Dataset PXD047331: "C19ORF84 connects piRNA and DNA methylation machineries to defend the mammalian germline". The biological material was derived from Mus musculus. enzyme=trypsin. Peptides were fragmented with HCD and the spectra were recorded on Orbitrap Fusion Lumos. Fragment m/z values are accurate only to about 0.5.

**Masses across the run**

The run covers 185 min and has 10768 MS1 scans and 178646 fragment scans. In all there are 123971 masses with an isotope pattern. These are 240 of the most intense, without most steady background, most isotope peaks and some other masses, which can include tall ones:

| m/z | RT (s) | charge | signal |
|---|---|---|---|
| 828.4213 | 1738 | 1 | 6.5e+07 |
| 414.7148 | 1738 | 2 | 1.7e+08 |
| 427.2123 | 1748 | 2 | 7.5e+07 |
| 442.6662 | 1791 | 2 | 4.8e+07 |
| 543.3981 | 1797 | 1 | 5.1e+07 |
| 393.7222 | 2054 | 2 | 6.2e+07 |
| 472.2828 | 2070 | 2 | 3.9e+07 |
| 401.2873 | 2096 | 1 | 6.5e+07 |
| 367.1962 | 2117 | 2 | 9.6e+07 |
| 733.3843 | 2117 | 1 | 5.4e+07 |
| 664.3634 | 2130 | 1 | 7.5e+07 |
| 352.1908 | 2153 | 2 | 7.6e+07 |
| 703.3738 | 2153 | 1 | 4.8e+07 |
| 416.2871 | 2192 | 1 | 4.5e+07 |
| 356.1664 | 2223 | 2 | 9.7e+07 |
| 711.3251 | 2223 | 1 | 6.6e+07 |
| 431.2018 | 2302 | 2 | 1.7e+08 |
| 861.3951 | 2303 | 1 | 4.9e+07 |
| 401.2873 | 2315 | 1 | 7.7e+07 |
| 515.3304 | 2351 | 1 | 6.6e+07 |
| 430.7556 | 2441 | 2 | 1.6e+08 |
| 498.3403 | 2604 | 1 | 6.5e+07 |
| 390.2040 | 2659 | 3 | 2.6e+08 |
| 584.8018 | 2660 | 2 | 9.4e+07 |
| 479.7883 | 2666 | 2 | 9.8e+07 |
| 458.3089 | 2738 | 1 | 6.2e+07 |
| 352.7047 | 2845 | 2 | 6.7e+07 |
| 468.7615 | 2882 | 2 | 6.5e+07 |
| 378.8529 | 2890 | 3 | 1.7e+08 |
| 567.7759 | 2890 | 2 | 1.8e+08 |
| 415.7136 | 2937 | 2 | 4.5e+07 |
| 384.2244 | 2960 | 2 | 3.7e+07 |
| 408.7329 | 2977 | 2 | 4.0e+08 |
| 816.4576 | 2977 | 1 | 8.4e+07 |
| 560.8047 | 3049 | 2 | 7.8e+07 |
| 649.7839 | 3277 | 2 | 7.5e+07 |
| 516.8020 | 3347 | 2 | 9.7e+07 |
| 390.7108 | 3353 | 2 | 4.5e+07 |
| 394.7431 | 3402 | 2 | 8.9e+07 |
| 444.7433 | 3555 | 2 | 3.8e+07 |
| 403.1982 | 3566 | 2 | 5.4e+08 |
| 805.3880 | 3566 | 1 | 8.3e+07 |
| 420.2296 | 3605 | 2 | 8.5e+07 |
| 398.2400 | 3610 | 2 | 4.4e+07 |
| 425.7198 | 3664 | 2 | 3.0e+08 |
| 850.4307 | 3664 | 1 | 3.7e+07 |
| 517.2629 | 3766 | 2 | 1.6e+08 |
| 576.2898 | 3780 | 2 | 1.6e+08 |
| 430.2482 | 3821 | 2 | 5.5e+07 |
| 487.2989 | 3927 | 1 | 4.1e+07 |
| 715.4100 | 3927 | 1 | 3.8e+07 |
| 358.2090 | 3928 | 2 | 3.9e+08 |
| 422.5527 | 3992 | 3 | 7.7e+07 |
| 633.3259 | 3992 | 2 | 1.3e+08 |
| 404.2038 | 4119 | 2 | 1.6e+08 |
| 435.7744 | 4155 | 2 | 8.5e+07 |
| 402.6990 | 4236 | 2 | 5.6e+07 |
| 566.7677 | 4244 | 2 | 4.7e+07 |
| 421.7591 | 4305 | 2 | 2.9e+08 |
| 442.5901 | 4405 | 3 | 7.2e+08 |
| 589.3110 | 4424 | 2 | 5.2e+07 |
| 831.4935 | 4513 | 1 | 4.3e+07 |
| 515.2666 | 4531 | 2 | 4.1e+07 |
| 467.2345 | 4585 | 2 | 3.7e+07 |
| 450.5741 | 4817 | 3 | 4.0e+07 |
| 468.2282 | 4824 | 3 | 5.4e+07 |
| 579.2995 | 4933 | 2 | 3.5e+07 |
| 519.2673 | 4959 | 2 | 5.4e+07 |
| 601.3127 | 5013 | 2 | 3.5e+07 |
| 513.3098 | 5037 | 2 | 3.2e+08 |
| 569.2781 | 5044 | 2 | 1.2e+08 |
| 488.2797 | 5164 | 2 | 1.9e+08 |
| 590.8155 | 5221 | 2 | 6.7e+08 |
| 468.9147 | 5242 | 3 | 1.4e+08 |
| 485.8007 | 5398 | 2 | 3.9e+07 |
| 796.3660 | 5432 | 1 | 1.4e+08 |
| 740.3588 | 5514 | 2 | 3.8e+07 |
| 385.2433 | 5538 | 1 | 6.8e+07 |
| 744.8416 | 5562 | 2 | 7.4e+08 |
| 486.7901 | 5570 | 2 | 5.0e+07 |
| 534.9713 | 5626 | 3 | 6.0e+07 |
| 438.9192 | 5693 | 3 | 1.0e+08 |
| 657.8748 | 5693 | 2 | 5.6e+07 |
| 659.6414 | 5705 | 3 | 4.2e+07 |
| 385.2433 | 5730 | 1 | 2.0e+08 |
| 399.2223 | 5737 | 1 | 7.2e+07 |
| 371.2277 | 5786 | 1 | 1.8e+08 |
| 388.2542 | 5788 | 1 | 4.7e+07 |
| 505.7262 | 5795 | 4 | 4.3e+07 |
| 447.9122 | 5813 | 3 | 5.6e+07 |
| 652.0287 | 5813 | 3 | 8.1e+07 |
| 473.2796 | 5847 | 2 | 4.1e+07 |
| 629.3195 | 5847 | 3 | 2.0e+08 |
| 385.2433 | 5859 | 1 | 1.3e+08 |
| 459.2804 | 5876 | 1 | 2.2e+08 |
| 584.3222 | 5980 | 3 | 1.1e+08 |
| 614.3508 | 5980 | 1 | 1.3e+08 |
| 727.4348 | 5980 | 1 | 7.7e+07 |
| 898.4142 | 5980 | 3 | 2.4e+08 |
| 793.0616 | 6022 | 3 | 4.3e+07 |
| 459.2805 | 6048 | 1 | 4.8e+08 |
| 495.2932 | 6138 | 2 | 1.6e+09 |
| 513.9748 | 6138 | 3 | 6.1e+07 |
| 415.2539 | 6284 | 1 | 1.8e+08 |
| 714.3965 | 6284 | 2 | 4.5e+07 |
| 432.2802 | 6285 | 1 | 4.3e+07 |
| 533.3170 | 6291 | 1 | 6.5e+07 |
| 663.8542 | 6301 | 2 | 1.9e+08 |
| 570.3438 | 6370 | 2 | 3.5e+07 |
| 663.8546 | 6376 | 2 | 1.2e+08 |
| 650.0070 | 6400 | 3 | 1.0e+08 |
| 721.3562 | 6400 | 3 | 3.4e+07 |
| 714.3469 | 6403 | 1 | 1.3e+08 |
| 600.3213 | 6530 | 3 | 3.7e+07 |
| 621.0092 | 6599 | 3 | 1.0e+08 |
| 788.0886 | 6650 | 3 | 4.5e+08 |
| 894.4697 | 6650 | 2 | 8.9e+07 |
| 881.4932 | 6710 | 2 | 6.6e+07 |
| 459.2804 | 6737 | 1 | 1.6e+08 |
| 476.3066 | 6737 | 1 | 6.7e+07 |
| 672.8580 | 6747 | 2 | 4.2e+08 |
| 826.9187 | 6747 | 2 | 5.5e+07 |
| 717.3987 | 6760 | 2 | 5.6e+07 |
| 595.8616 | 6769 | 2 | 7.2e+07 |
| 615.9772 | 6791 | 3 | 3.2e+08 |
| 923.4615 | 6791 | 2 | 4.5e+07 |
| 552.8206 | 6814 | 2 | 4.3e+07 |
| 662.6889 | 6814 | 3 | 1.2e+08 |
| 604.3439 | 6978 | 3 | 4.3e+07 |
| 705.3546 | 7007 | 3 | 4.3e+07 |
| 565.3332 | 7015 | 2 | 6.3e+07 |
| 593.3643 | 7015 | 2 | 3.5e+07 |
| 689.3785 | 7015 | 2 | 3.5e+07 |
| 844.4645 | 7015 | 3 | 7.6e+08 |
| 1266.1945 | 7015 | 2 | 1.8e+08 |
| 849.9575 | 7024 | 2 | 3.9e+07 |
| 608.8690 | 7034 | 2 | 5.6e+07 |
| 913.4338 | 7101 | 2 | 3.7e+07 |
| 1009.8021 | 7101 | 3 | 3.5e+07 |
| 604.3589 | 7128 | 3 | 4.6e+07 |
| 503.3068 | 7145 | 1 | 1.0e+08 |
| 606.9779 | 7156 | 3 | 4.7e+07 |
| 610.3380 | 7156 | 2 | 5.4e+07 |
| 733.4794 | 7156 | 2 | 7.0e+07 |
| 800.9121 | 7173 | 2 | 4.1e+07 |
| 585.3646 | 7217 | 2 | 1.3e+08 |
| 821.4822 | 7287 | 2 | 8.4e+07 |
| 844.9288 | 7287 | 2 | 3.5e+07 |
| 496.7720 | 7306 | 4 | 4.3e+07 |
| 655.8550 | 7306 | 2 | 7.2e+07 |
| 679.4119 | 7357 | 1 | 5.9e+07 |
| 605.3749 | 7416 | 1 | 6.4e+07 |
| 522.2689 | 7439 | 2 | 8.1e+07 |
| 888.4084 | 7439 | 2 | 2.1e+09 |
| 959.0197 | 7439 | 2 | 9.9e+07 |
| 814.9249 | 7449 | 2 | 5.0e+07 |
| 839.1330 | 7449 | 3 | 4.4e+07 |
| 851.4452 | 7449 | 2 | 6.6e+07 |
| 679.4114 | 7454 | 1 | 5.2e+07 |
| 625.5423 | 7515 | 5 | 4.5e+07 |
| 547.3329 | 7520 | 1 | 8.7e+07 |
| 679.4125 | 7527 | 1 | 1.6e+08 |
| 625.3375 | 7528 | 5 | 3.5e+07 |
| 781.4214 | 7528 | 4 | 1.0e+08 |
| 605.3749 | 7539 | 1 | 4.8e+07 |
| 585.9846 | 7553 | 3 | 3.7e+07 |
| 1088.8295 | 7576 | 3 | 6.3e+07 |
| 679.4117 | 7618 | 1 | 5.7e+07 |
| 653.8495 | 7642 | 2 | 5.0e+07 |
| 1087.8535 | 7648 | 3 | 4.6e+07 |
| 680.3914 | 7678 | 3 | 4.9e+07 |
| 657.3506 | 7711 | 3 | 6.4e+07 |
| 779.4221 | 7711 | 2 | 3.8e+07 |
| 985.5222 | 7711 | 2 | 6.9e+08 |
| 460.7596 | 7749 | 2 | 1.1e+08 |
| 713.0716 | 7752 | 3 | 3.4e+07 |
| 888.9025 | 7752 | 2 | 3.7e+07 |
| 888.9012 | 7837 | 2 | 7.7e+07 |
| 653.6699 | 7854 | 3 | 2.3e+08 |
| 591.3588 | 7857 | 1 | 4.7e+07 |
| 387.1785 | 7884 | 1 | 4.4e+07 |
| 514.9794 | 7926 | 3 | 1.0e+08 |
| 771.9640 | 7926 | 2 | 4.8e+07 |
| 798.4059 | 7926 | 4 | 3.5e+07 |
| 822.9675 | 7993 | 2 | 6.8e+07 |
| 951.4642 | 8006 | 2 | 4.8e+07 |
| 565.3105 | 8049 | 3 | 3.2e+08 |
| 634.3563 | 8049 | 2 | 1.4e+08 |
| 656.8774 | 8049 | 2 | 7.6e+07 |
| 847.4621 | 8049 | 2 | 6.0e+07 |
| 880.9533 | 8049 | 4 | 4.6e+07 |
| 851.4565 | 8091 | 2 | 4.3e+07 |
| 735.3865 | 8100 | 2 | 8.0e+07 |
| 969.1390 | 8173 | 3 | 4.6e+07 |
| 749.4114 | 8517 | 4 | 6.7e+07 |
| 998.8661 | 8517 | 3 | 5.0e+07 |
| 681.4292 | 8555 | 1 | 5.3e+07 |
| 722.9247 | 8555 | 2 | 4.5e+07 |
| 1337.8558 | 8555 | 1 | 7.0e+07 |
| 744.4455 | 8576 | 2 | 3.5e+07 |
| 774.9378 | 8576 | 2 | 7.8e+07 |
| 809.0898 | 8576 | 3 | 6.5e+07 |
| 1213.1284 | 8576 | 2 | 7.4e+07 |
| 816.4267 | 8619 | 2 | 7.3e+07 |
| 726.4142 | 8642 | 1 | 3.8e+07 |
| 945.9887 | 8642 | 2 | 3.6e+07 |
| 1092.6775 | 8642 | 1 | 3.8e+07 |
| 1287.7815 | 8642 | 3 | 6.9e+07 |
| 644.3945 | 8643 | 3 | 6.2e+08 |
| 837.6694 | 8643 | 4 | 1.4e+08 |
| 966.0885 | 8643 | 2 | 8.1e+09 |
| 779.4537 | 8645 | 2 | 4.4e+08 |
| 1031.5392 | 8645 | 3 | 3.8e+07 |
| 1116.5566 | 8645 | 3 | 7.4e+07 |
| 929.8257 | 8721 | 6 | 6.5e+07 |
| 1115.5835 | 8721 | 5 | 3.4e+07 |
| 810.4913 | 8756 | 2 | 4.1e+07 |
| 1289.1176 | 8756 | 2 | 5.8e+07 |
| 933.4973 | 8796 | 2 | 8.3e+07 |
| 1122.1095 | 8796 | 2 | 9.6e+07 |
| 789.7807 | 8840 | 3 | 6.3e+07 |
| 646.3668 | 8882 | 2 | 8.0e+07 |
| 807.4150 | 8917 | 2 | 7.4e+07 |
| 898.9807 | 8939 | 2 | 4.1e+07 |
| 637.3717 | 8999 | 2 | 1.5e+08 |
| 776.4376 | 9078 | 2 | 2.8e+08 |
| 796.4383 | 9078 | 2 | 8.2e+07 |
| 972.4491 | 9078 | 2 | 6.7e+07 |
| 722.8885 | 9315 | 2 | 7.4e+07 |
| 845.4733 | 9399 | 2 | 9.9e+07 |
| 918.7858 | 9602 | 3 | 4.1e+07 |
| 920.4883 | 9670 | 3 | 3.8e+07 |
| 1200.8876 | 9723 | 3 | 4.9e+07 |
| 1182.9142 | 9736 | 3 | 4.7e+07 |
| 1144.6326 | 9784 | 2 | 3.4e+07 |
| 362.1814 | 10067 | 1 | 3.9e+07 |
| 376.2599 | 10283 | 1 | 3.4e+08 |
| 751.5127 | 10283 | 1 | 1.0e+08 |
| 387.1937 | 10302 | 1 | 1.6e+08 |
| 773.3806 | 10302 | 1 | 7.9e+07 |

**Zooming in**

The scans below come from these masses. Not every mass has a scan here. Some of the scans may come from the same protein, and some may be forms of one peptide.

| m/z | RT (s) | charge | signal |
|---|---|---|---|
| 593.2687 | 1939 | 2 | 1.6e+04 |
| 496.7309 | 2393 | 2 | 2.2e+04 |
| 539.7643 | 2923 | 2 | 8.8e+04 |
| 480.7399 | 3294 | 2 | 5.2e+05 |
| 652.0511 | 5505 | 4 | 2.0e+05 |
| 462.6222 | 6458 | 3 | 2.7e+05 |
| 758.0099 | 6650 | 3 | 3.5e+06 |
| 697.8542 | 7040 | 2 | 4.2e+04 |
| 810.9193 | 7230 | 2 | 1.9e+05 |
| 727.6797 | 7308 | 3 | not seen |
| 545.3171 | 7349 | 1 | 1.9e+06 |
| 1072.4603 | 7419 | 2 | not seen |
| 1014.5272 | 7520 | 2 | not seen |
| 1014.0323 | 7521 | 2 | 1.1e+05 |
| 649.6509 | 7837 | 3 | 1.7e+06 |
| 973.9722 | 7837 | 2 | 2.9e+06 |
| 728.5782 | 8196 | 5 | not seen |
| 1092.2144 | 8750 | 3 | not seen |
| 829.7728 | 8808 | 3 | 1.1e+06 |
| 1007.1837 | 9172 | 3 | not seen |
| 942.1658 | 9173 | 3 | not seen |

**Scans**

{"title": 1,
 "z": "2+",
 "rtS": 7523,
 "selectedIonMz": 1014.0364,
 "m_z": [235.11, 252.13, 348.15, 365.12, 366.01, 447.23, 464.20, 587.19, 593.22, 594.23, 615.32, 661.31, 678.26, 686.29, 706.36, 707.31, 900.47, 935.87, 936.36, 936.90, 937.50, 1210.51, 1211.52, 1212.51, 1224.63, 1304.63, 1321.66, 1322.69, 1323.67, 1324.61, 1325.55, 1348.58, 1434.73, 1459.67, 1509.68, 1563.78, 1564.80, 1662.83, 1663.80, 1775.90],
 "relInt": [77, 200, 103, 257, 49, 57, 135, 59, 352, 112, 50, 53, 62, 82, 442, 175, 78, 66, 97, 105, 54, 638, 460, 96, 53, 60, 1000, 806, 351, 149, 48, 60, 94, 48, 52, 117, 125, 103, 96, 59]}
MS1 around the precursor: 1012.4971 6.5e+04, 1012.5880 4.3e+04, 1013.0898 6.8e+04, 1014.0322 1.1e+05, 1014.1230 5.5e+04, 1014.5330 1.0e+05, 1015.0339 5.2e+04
Identified fragments:
b_2: 235.11
b_3: 348.15
b_4: 447.23
b_6-18: 587.19
b_7-18: 686.29
y_12: 1210.51
y_12 iso1: 1211.52
y_13: 1323.67
y_13 iso1: 1324.61
y_15: 1509.68
y_16-17: 1563.78
y_16-17 iso1: 1564.80
y_17-17: 1662.83
y_17-17 iso1: 1663.80
y_18-17: 1775.90
Interpretation: SFLVASVLPGPDGNVNSPTR - fairly high

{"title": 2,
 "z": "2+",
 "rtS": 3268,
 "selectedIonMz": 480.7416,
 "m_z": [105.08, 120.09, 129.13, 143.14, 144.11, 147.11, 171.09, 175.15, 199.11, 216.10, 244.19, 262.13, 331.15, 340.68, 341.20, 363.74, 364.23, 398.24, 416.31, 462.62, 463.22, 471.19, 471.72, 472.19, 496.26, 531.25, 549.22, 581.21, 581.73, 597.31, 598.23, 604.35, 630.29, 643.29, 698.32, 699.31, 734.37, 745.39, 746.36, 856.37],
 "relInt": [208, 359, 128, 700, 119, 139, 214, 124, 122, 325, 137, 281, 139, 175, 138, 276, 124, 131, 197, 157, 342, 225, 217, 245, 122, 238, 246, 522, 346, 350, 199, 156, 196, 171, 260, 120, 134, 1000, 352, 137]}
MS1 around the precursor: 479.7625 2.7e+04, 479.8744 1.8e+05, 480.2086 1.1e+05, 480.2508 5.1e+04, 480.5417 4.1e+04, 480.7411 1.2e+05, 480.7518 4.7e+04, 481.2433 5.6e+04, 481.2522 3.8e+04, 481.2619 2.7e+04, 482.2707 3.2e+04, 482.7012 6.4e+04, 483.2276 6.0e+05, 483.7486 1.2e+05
Identified fragments:
y_1: 175.15
b_2-17: 199.11
b_2: 216.10
b_3: 331.15
y_3-18: 398.24
y_3: 416.31
precursor-18^2: 471.72
y_4: 531.25
y_5: 630.29
y_6: 745.39
y_6 iso1: 746.36
y_7-17: 856.37
Interpretation: SQDVDQLR - fairly high

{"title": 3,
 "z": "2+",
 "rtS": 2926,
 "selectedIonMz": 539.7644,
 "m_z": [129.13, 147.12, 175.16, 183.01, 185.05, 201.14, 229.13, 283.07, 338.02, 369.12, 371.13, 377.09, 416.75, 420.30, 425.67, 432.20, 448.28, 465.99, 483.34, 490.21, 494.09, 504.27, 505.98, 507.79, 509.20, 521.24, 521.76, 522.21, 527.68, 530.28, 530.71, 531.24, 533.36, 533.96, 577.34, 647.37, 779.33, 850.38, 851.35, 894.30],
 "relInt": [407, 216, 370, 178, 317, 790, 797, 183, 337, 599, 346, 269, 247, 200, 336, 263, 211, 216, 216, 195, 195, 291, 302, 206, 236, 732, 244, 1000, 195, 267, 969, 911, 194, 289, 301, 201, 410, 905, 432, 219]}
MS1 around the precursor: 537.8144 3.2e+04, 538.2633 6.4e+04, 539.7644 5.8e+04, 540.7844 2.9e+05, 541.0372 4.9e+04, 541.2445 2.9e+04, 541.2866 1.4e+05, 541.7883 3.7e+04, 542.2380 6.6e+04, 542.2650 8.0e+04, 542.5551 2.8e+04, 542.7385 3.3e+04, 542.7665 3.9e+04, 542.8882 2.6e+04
Identified fragments:
y_1: 175.16
a_2: 201.14
b_2: 229.13
b_3-17: 283.07
y_7-18^2: 416.75
y_7^2: 425.67
y_3: 432.20
y_8^2: 490.21
b_5-18: 530.28
precursor-18^2: 530.71
y_4: 531.24
b_6: 647.37
y_6: 779.33
y_7: 850.38
y_7 iso1: 851.35
Interpretation: VEATM(ox)VEQR - high

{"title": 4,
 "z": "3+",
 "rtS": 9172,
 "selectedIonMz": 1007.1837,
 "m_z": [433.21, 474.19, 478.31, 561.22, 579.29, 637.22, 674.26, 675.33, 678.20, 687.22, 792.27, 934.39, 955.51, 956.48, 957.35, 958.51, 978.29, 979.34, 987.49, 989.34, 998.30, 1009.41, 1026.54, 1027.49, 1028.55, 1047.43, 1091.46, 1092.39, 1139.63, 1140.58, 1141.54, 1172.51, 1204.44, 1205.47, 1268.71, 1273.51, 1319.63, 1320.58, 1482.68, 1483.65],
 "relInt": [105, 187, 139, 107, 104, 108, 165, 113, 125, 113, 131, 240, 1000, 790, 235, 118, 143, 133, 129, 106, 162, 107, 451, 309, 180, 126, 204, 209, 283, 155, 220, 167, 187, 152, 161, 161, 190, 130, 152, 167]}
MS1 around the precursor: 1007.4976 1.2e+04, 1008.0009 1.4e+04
Identified fragments:
y_4: 433.21
y_9^2: 478.31
y_5: 561.22
y_6: 674.26
b_7: 792.27
y_9: 955.51
b_9: 978.29
y_10: 1026.54
y_10 iso1: 1027.49
b_10: 1091.46
y_11: 1139.63
y_11 iso1: 1140.58
b_11: 1204.44
b_11 iso1: 1205.47
b_12-18: 1273.51
Interpretation: AVEM(ox)SEEADILSVSQFQLAPAILQGQTK - fairly high

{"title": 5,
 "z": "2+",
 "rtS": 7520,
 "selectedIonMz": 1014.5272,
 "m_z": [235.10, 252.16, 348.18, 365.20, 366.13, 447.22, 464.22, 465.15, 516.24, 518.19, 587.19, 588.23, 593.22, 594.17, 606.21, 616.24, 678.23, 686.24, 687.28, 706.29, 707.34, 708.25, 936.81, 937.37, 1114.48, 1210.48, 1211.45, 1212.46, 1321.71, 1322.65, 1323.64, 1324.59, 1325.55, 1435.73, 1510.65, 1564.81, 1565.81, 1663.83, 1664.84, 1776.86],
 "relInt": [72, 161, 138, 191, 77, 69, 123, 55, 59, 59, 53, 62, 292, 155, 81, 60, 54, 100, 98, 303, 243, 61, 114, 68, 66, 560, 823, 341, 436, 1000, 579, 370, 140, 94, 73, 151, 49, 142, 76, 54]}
Identified fragments:
b_2: 235.10
b_3: 348.18
b_4: 447.22
b_5: 518.19
b_6-18: 587.19
b_6-17: 588.23
y_12^2: 606.21
b_7-18: 686.24
y_11: 1114.48
y_12: 1211.45
y_12 iso1: 1212.46
y_13: 1324.59
y_13 iso1: 1325.55
y_15: 1510.65
y_16-17: 1564.81
y_16-17 iso1: 1565.81
y_17-17: 1663.83
y_17-17 iso1: 1664.84
y_18-17: 1776.86
Interpretation: SFLVASVLPGPDGN(deam)VNSPTR - low or SFLVASVLPGPDGNVN(deam)SPTR - low

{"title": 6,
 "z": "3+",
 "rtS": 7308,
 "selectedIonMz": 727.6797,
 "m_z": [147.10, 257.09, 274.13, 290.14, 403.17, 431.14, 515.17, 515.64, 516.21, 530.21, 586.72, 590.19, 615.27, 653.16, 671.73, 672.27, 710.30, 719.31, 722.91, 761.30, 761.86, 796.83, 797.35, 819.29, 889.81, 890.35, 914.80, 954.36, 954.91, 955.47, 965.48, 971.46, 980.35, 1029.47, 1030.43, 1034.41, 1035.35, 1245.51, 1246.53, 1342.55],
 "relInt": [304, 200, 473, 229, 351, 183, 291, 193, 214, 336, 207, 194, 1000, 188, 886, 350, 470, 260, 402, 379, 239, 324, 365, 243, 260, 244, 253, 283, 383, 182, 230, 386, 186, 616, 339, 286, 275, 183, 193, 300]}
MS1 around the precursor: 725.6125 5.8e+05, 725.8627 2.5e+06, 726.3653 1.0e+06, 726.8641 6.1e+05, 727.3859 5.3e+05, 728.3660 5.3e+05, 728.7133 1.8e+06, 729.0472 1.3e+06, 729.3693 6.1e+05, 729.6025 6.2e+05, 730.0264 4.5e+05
Identified fragments:
y_1: 147.10
b_2-17: 257.09
b_2: 274.13
b_3: 403.17
y_3: 431.14
y_8^2: 515.17
y_5: 672.27
y_12^2: 761.30
y_13^2: 797.35
y_6: 819.29
y_14^2: 889.81
y_15^2: 954.91
y_8: 1029.47
y_8 iso1: 1030.43
y_16^2: 1034.41
y_10: 1245.51
Interpretation: IC(cam)EWAFESEPLFLQHM(ox)K - high

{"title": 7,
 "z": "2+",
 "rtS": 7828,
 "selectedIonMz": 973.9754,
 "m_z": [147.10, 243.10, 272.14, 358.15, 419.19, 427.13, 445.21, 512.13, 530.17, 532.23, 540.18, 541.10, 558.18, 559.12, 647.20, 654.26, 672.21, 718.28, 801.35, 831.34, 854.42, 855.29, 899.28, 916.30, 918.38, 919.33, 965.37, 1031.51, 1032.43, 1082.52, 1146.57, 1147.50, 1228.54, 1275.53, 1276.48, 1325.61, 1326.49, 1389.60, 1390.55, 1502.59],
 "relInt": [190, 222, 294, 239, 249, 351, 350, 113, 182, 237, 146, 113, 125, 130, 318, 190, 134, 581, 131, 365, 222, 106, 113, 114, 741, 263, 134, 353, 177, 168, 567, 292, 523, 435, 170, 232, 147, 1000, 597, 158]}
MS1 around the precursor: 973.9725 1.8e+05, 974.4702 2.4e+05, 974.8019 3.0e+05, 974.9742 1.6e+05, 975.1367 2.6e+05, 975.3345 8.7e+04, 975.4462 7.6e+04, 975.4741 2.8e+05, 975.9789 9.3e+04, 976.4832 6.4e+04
Identified fragments:
b_2: 243.10
y_2: 272.14
b_3: 358.15
y_3: 419.19
b_4-18: 427.13
b_4: 445.21
a_5: 530.17
y_4: 532.23
b_5-18: 540.18
b_5: 558.18
y_5: 647.20
b_6-18: 654.26
b_6: 672.21
y_6: 718.28
b_7: 801.35
y_7: 831.34
b_8-17: 899.28
b_8: 916.30
y_8: 918.38
y_8 iso1: 919.33
y_9: 1031.51
y_9 iso1: 1032.43
y_10: 1146.57
y_10 iso1: 1147.50
y_11: 1275.53
y_11 iso1: 1276.48
y_12: 1389.60
y_12 iso1: 1390.55
y_13: 1502.59
Interpretation: IEDSINEDLSLADLM(ox)PR - high

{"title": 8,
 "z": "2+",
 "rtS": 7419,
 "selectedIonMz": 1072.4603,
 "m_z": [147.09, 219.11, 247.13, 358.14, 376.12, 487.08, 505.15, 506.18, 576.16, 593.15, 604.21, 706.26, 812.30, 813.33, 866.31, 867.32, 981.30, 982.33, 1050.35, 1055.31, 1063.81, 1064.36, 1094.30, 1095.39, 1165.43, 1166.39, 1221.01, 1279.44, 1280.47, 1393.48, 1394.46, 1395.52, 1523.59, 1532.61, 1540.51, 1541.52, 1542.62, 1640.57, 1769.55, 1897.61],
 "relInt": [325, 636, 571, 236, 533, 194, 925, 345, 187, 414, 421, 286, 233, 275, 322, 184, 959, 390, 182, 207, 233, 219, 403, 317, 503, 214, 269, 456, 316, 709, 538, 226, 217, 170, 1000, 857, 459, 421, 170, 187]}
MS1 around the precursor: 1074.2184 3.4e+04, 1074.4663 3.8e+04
Identified fragments:
y_1: 147.09
a_2: 219.11
b_2: 247.13
b_3-18: 358.14
b_3: 376.12
b_4-18: 487.08
b_4: 505.15
y_4: 506.18
a_5 or y_5-17: 576.16
y_5: 593.15
b_5: 604.21
y_6: 706.26
y_7: 866.31
y_7 iso1: 867.32
y_8: 981.30
y_8 iso1: 982.33
b_9: 1050.35
precursor-17^2: 1064.36
y_9: 1094.30
y_9 iso1: 1095.39
y_10: 1165.43
y_10 iso1: 1166.39
y_11: 1279.44
y_11 iso1: 1280.47
y_12: 1393.48
y_12 iso1: 1394.46
y_13-17 or a_13: 1523.59
y_13: 1540.51
y_13 iso1: 1541.52
y_16: 1897.61
Interpretation: M(ox)VEEVFNNAIDC(cam)LSDEDK - high

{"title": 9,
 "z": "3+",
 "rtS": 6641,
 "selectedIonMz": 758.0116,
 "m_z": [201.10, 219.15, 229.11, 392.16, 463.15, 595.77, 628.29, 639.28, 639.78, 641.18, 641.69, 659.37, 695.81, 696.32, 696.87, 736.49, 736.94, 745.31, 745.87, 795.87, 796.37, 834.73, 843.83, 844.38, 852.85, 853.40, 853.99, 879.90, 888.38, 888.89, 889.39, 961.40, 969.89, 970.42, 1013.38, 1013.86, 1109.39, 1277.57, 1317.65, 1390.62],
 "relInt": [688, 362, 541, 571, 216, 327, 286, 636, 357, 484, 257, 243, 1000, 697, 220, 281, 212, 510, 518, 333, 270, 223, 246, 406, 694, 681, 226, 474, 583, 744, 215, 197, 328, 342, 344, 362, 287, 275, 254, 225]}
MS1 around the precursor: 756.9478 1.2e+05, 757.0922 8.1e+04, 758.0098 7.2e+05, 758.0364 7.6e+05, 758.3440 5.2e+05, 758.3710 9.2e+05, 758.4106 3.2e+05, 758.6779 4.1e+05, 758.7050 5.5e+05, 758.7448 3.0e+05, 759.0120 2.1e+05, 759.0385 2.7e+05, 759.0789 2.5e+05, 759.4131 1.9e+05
Identified fragments:
a_2: 219.15
b_2-18: 229.11
b_11^2: 639.78
y_14^2: 834.73
b_8-18: 961.40
y_17^2: 1013.86
y_9: 1109.39
y_12-17: 1390.62
Interpretation: M(ox)VEEVFNNAIDC(cam)LSDEDKK - low

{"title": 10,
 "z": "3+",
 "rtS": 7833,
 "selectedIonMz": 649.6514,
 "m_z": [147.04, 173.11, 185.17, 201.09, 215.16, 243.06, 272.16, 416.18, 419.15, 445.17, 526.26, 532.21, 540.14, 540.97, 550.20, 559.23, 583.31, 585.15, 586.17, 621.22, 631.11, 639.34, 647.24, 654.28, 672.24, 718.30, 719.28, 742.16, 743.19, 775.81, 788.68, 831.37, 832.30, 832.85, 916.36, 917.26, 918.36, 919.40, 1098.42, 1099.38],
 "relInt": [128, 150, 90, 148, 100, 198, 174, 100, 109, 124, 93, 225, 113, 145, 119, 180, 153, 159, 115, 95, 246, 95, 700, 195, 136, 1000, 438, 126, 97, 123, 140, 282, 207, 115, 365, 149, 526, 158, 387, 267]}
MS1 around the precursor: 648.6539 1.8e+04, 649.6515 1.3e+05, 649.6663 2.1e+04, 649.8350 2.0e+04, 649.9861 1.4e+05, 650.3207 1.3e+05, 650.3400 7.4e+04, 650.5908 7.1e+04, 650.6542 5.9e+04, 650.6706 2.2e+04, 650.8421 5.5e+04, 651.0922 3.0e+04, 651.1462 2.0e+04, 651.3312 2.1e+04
Same neutral mass as scan 7, in a different charge state and at about the same time. The peaks in common include that scan's b_8, y_2, y_3, y_4, y_5, y_6, y_7 and y_8.
Identified fragments:
a_2: 215.16
b_2: 243.06
y_2: 272.16
y_7^2: 416.18
y_3: 419.15
b_4: 445.17
y_4: 532.21
b_5-18: 540.14
b_10^2: 559.23
y_5: 647.24
b_6-18: 654.28
b_6: 672.24
y_6: 718.30
y_6 iso1: 719.28
y_7: 831.37
b_8: 916.36
y_8: 918.36
y_8 iso1: 919.40
b_10-18: 1098.42
b_10-18 iso1: 1099.38
Interpretation: IEDSINEDLSLADLM(ox)PR - high

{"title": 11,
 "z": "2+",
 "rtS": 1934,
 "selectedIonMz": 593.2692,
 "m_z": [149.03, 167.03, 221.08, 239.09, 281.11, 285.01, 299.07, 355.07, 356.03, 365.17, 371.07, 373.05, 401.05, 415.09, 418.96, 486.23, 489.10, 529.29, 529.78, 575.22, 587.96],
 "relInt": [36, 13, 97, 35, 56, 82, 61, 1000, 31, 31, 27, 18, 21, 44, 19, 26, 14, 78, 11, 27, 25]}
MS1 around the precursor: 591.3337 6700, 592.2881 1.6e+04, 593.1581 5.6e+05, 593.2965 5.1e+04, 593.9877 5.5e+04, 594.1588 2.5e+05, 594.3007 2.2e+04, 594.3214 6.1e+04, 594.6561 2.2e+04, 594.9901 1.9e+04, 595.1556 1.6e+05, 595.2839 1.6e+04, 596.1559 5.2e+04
Identified fragments: no ion series assigned
Interpretation: not identified

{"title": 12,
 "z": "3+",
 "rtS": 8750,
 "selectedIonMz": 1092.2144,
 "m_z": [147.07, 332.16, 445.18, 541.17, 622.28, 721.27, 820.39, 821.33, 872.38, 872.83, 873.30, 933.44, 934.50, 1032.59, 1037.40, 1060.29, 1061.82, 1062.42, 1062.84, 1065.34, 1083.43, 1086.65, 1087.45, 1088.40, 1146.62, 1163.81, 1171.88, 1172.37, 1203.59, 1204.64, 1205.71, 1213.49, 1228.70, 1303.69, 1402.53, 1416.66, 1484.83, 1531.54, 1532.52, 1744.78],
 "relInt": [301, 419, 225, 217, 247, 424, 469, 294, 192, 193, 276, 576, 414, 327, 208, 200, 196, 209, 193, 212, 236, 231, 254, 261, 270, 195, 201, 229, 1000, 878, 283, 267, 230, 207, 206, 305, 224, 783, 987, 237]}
Identified fragments:
y_1: 147.07
b_3: 332.16
b_4: 445.18
y_5: 622.28
y_6: 721.27
y_7: 820.39
y_7 iso1: 821.33
y_16^2: 872.83
y_8: 933.44
y_8 iso1: 934.50
y_9: 1032.59
b_20^2 or y_20^2: 1065.34
y_10: 1146.62
b_22^2: 1171.88
y_11: 1203.59
y_11 iso1: 1204.64
y_23^2: 1213.49
b_13: 1402.53
y_13: 1416.66
b_14: 1531.54
Interpretation: SEDIYEITGHEGAEPETNVGNVIVVLNTFK - fairly high

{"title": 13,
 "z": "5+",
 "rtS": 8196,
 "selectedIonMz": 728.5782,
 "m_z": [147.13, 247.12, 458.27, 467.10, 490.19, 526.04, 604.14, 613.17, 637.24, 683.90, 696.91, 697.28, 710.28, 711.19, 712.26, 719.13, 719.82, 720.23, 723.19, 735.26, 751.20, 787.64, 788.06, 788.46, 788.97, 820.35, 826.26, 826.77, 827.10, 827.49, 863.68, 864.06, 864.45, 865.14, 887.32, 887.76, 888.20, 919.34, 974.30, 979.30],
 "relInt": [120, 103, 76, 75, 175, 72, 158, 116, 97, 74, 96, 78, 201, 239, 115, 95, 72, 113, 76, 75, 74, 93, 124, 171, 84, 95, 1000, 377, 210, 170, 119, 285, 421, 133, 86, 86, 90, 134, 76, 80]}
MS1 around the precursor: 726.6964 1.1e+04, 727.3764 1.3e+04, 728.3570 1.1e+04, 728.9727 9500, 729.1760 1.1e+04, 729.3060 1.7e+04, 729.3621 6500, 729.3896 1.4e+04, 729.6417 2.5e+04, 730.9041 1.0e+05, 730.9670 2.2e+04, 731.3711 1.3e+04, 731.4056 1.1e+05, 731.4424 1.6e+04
Against scan 8, this peptide measures about 1494.95 Da heavier. The peaks in common include that scan's b_2, b_5 and y_1.
Identified fragments:
y_1: 147.13
b_2: 247.12
b_5: 604.14
y_18^3: 696.91
b_12^2: 719.82
a_6: 723.19
b_6: 751.20
y_20^3: 788.06
y_21^3: 826.26
y_22^3: 864.06
y_23^3: 887.76
b_8: 979.30
Interpretation: M(ox)VEEVFNNAIDC(cam)LSDEDKKLPQVEHVLPLLK - fairly high

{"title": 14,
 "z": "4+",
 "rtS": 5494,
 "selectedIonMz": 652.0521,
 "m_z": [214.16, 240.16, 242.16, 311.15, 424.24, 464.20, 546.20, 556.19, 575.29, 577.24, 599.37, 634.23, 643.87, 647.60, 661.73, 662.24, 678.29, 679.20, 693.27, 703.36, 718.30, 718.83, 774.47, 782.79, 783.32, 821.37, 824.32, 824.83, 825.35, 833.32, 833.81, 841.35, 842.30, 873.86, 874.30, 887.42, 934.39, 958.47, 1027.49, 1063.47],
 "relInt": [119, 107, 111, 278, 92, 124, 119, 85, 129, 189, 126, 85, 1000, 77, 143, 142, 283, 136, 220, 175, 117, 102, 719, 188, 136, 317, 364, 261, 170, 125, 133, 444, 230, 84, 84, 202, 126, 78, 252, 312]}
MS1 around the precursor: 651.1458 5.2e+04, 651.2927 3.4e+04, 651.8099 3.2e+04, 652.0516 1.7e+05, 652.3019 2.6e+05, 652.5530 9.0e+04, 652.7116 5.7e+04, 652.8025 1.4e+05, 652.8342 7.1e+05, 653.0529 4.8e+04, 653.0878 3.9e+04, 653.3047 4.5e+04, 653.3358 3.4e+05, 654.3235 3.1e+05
Identified fragments:
b_2: 311.15
y_3: 464.20
b_9^2 or b_14^3: 556.19
y_4: 577.24
precursor-18^4: 647.60
b_11^2: 661.73
y_5: 678.29
y_5 iso1: 679.20
b_12^2: 718.30
b_13^2: 782.79
b_14-18^2 or y_6-17: 824.32
b_14^2: 833.81
y_6: 841.35
y_6 iso1: 842.30
b_15-18^2: 873.86
Interpretation: M(ox)YSHPLHNDPNLETVYTLC(cam)ER - high

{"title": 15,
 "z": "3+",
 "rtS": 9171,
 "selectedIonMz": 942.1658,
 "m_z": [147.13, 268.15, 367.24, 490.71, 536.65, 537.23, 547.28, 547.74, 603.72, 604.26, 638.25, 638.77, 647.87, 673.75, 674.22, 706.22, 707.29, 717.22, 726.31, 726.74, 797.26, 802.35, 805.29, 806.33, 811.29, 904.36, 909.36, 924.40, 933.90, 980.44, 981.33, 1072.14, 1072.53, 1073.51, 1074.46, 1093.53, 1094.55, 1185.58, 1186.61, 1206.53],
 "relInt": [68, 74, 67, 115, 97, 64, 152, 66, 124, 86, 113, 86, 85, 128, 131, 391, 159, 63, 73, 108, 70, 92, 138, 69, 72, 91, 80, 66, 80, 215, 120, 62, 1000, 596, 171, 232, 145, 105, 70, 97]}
Identified fragments:
y_1: 147.13
b_9^2: 490.71
y_11^2: 536.65
b_10^2: 547.28
b_11^2: 603.72
y_7: 706.22
y_7 iso1: 707.29
b_14-18^2: 717.22
b_14^2: 726.74
y_8: 805.29
y_8 iso1: 806.33
b_16-18^2: 811.29
y_9: 904.36
b_8: 909.36
b_9: 980.44
b_9 iso1: 981.33
y_11: 1072.53
y_11 iso1: 1073.51
b_10: 1093.53
b_10 iso1: 1094.55
y_12: 1185.58
y_12 iso1: 1186.61
b_11: 1206.53
Interpretation: THLSEEVLALLSASSTLPAVVPAGC(cam)SSK - fairly high

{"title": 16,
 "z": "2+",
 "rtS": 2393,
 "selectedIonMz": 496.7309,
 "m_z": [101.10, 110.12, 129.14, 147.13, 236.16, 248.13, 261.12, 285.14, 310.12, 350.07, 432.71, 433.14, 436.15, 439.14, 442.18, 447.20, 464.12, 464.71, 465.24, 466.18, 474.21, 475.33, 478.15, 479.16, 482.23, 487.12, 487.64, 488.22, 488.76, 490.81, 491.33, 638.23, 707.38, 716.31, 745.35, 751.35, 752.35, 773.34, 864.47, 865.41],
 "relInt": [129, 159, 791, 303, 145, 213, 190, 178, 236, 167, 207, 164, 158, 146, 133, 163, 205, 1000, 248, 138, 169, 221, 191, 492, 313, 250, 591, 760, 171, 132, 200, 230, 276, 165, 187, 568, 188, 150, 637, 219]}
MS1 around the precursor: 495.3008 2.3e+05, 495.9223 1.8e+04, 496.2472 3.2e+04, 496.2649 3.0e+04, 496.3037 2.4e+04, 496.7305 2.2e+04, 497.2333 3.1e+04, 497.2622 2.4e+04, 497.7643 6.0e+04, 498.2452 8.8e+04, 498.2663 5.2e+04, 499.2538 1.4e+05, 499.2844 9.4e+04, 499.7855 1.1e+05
Identified fragments:
y_1-18: 129.14
y_1: 147.13
b_2: 285.14
b_4: 487.12
precursor-18^2: 487.64
Interpretation: HM(ox)SDLVM(ox)K - high

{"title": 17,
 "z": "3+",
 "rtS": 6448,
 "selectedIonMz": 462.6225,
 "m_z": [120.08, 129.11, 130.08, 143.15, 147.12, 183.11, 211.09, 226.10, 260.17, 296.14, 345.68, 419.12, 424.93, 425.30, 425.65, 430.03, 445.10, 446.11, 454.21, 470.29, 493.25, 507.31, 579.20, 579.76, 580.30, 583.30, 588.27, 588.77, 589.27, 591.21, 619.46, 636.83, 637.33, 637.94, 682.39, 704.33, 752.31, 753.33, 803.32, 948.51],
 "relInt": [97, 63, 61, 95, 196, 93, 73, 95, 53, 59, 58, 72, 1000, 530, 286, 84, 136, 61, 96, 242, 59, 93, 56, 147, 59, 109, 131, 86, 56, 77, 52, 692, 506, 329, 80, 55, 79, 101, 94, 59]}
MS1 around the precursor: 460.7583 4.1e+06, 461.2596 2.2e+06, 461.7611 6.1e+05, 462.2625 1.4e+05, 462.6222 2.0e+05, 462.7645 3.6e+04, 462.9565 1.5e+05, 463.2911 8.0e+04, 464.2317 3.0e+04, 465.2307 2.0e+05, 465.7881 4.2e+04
Identified fragments:
y_1-18: 129.11
y_1: 147.12
a_2: 183.11
b_2: 211.09
y_2: 260.17
y_11^3: 424.93
y_4: 470.29
b_9^2: 507.31
y_10-17^2 or y_10-18^2: 579.76
y_5: 583.30
y_10^2: 588.27
y_11^2: 636.83
y_6: 682.39
b_6: 704.33
b_7: 803.32
y_8: 948.51
Interpretation: LPQVEHVLPLLK - high

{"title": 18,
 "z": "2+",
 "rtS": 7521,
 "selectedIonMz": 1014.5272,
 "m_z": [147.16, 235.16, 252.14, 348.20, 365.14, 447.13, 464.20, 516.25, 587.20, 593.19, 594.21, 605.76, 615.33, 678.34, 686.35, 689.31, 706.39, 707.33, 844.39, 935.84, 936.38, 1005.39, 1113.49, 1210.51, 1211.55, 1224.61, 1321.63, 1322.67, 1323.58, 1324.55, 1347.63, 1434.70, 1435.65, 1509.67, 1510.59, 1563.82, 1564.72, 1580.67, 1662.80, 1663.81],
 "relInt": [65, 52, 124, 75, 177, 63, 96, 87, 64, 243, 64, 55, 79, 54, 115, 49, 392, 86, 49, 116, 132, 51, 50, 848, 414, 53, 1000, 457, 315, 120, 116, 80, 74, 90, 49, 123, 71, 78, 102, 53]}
Identified fragments:
b_2: 235.16
b_3: 348.20
b_4: 447.13
b_6-18: 587.20
y_12^2: 605.76
b_7-18: 686.35
y_8: 844.39
y_11: 1113.49
y_12: 1210.51
y_12 iso1: 1211.55
y_13: 1323.58
y_13 iso1: 1324.55
y_15: 1509.67
y_15 iso1: 1510.59
y_16-17: 1563.82
y_16-17 iso1: 1564.72
y_16: 1580.67
y_17-17: 1662.80
y_17-17 iso1: 1663.81
Interpretation: SFLVASVLPGPDGNVNSPTR selected as M+1 - medium

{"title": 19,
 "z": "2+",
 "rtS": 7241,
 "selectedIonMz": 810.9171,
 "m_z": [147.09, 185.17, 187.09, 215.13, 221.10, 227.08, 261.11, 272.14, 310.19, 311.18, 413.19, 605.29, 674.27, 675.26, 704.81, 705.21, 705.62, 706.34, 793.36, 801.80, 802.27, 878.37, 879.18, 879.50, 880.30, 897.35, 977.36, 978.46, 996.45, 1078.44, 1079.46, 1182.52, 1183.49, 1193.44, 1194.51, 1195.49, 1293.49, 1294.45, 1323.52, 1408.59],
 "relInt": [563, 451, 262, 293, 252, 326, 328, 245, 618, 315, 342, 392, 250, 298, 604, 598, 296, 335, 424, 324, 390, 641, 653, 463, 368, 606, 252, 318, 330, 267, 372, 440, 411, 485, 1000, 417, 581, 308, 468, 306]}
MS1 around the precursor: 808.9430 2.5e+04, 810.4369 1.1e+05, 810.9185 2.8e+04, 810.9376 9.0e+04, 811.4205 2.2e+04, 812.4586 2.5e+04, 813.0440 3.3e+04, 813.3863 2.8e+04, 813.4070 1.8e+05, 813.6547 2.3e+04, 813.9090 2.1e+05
Identified fragments:
a_2: 185.17
b_3: 310.19
y_11^2: 704.81
precursor-18^2: 802.27
y_7: 897.35
y_8: 996.45
y_9: 1182.52
y_9 iso1: 1183.49
y_11: 1408.59
Interpretation: IVPEWVTYDTEIR - fairly high

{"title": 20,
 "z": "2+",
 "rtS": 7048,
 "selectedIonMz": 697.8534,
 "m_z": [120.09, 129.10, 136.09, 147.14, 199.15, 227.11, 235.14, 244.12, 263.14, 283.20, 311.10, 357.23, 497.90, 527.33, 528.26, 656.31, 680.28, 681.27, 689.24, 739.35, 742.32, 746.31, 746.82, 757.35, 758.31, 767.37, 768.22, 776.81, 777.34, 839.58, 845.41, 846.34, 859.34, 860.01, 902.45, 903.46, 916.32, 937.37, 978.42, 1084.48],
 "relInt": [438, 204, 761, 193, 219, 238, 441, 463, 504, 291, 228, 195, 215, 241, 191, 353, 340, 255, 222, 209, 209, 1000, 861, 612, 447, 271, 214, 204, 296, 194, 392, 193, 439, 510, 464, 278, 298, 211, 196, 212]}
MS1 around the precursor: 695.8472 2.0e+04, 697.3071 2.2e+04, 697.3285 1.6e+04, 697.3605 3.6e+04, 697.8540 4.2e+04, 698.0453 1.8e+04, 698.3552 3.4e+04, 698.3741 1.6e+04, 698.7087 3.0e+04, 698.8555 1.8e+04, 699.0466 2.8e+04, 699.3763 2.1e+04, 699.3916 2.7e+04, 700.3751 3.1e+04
Identified fragments:
immonium F: 120.09
y_3-18: 357.23
b_7-18: 742.32
y_7: 845.41
y_7 iso1: 846.34
y_8: 902.45
y_8 iso1: 903.46
Interpretation: EESFGPIM(ox)IISR - low or YFFAVDTAYVAK - very low

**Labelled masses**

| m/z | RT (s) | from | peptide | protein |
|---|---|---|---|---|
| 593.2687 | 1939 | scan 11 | unlabelled | - |
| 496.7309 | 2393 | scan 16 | HM(ox)SDLVM(ox)K | Uggt2 |
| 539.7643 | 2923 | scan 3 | VEATM(ox)VEQR | Mrps5 |
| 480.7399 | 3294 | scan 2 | SQDVDQLR | Pds5a |
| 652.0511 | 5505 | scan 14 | M(ox)YSHPLHNDPNLETVYTLC(cam)ER | Mtrex |
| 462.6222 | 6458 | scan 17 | LPQVEHVLPLLK | Mtrex |
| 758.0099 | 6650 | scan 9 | M(ox)VEEVFNNAIDC(cam)LSDEDKK (uncertain) | Mtrex, if the peptide is right |
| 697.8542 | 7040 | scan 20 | EESFGPIM(ox)IISR (only a guess) | Aldh1l1, if the peptide is right |
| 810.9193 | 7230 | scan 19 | IVPEWVTYDTEIR | Uggt2 |
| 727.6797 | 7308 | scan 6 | IC(cam)EWAFESEPLFLQHM(ox)K | Pogz |
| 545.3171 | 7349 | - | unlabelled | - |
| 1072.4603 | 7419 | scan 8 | M(ox)VEEVFNNAIDC(cam)LSDEDK | Mtrex |
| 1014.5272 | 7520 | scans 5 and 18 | SFLVASVLPGPDGNVNSPTR selected as M+1 (uncertain) | Pogz, if the peptide is right |
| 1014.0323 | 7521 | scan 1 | SFLVASVLPGPDGNVNSPTR | Pogz |
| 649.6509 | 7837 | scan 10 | IEDSINEDLSLADLM(ox)PR | Mtrex |
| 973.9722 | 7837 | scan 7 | IEDSINEDLSLADLM(ox)PR | Mtrex |
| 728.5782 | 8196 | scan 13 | M(ox)VEEVFNNAIDC(cam)LSDEDKKLPQVEHVLPLLK | Mtrex |
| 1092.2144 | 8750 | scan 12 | SEDIYEITGHEGAEPETNVGNVIVVLNTFK | Uggt2 |
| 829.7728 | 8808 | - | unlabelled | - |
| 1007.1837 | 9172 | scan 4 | AVEM(ox)SEEADILSVSQFQLAPAILQGQTK | Cdk5rap3 |
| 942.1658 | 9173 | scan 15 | THLSEEVLALLSASSTLPAVVPAGC(cam)SSK | Pogz |

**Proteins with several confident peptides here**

- Scans 1, 6 and 15: 3 peptides of Pogo transposable element with ZNF domain (Pogz, Q8BZH4). These scans cover residues 561-577, 1229-1256 and 1318-1337 of its 1409 residues. Scans 5 and 18 may belong here too.
- Scans 7, 8, 10, 13, 14 and 17: 5 peptides of Exosome RNA helicase MTR4 (Mtrex, Q9CZU3). These scans cover residues 80-96, 417-447 and 802-822 of its 1040 residues. Scan 9 may belong here too.
- Scans 12, 16 and 19: 3 peptides of UDP-glucose:glycoprotein glucosyltransferase 1 (Uggt2, E9Q4X2). These scans cover residues 909-916, 1139-1168 and 1472-1484 of its 1504 residues.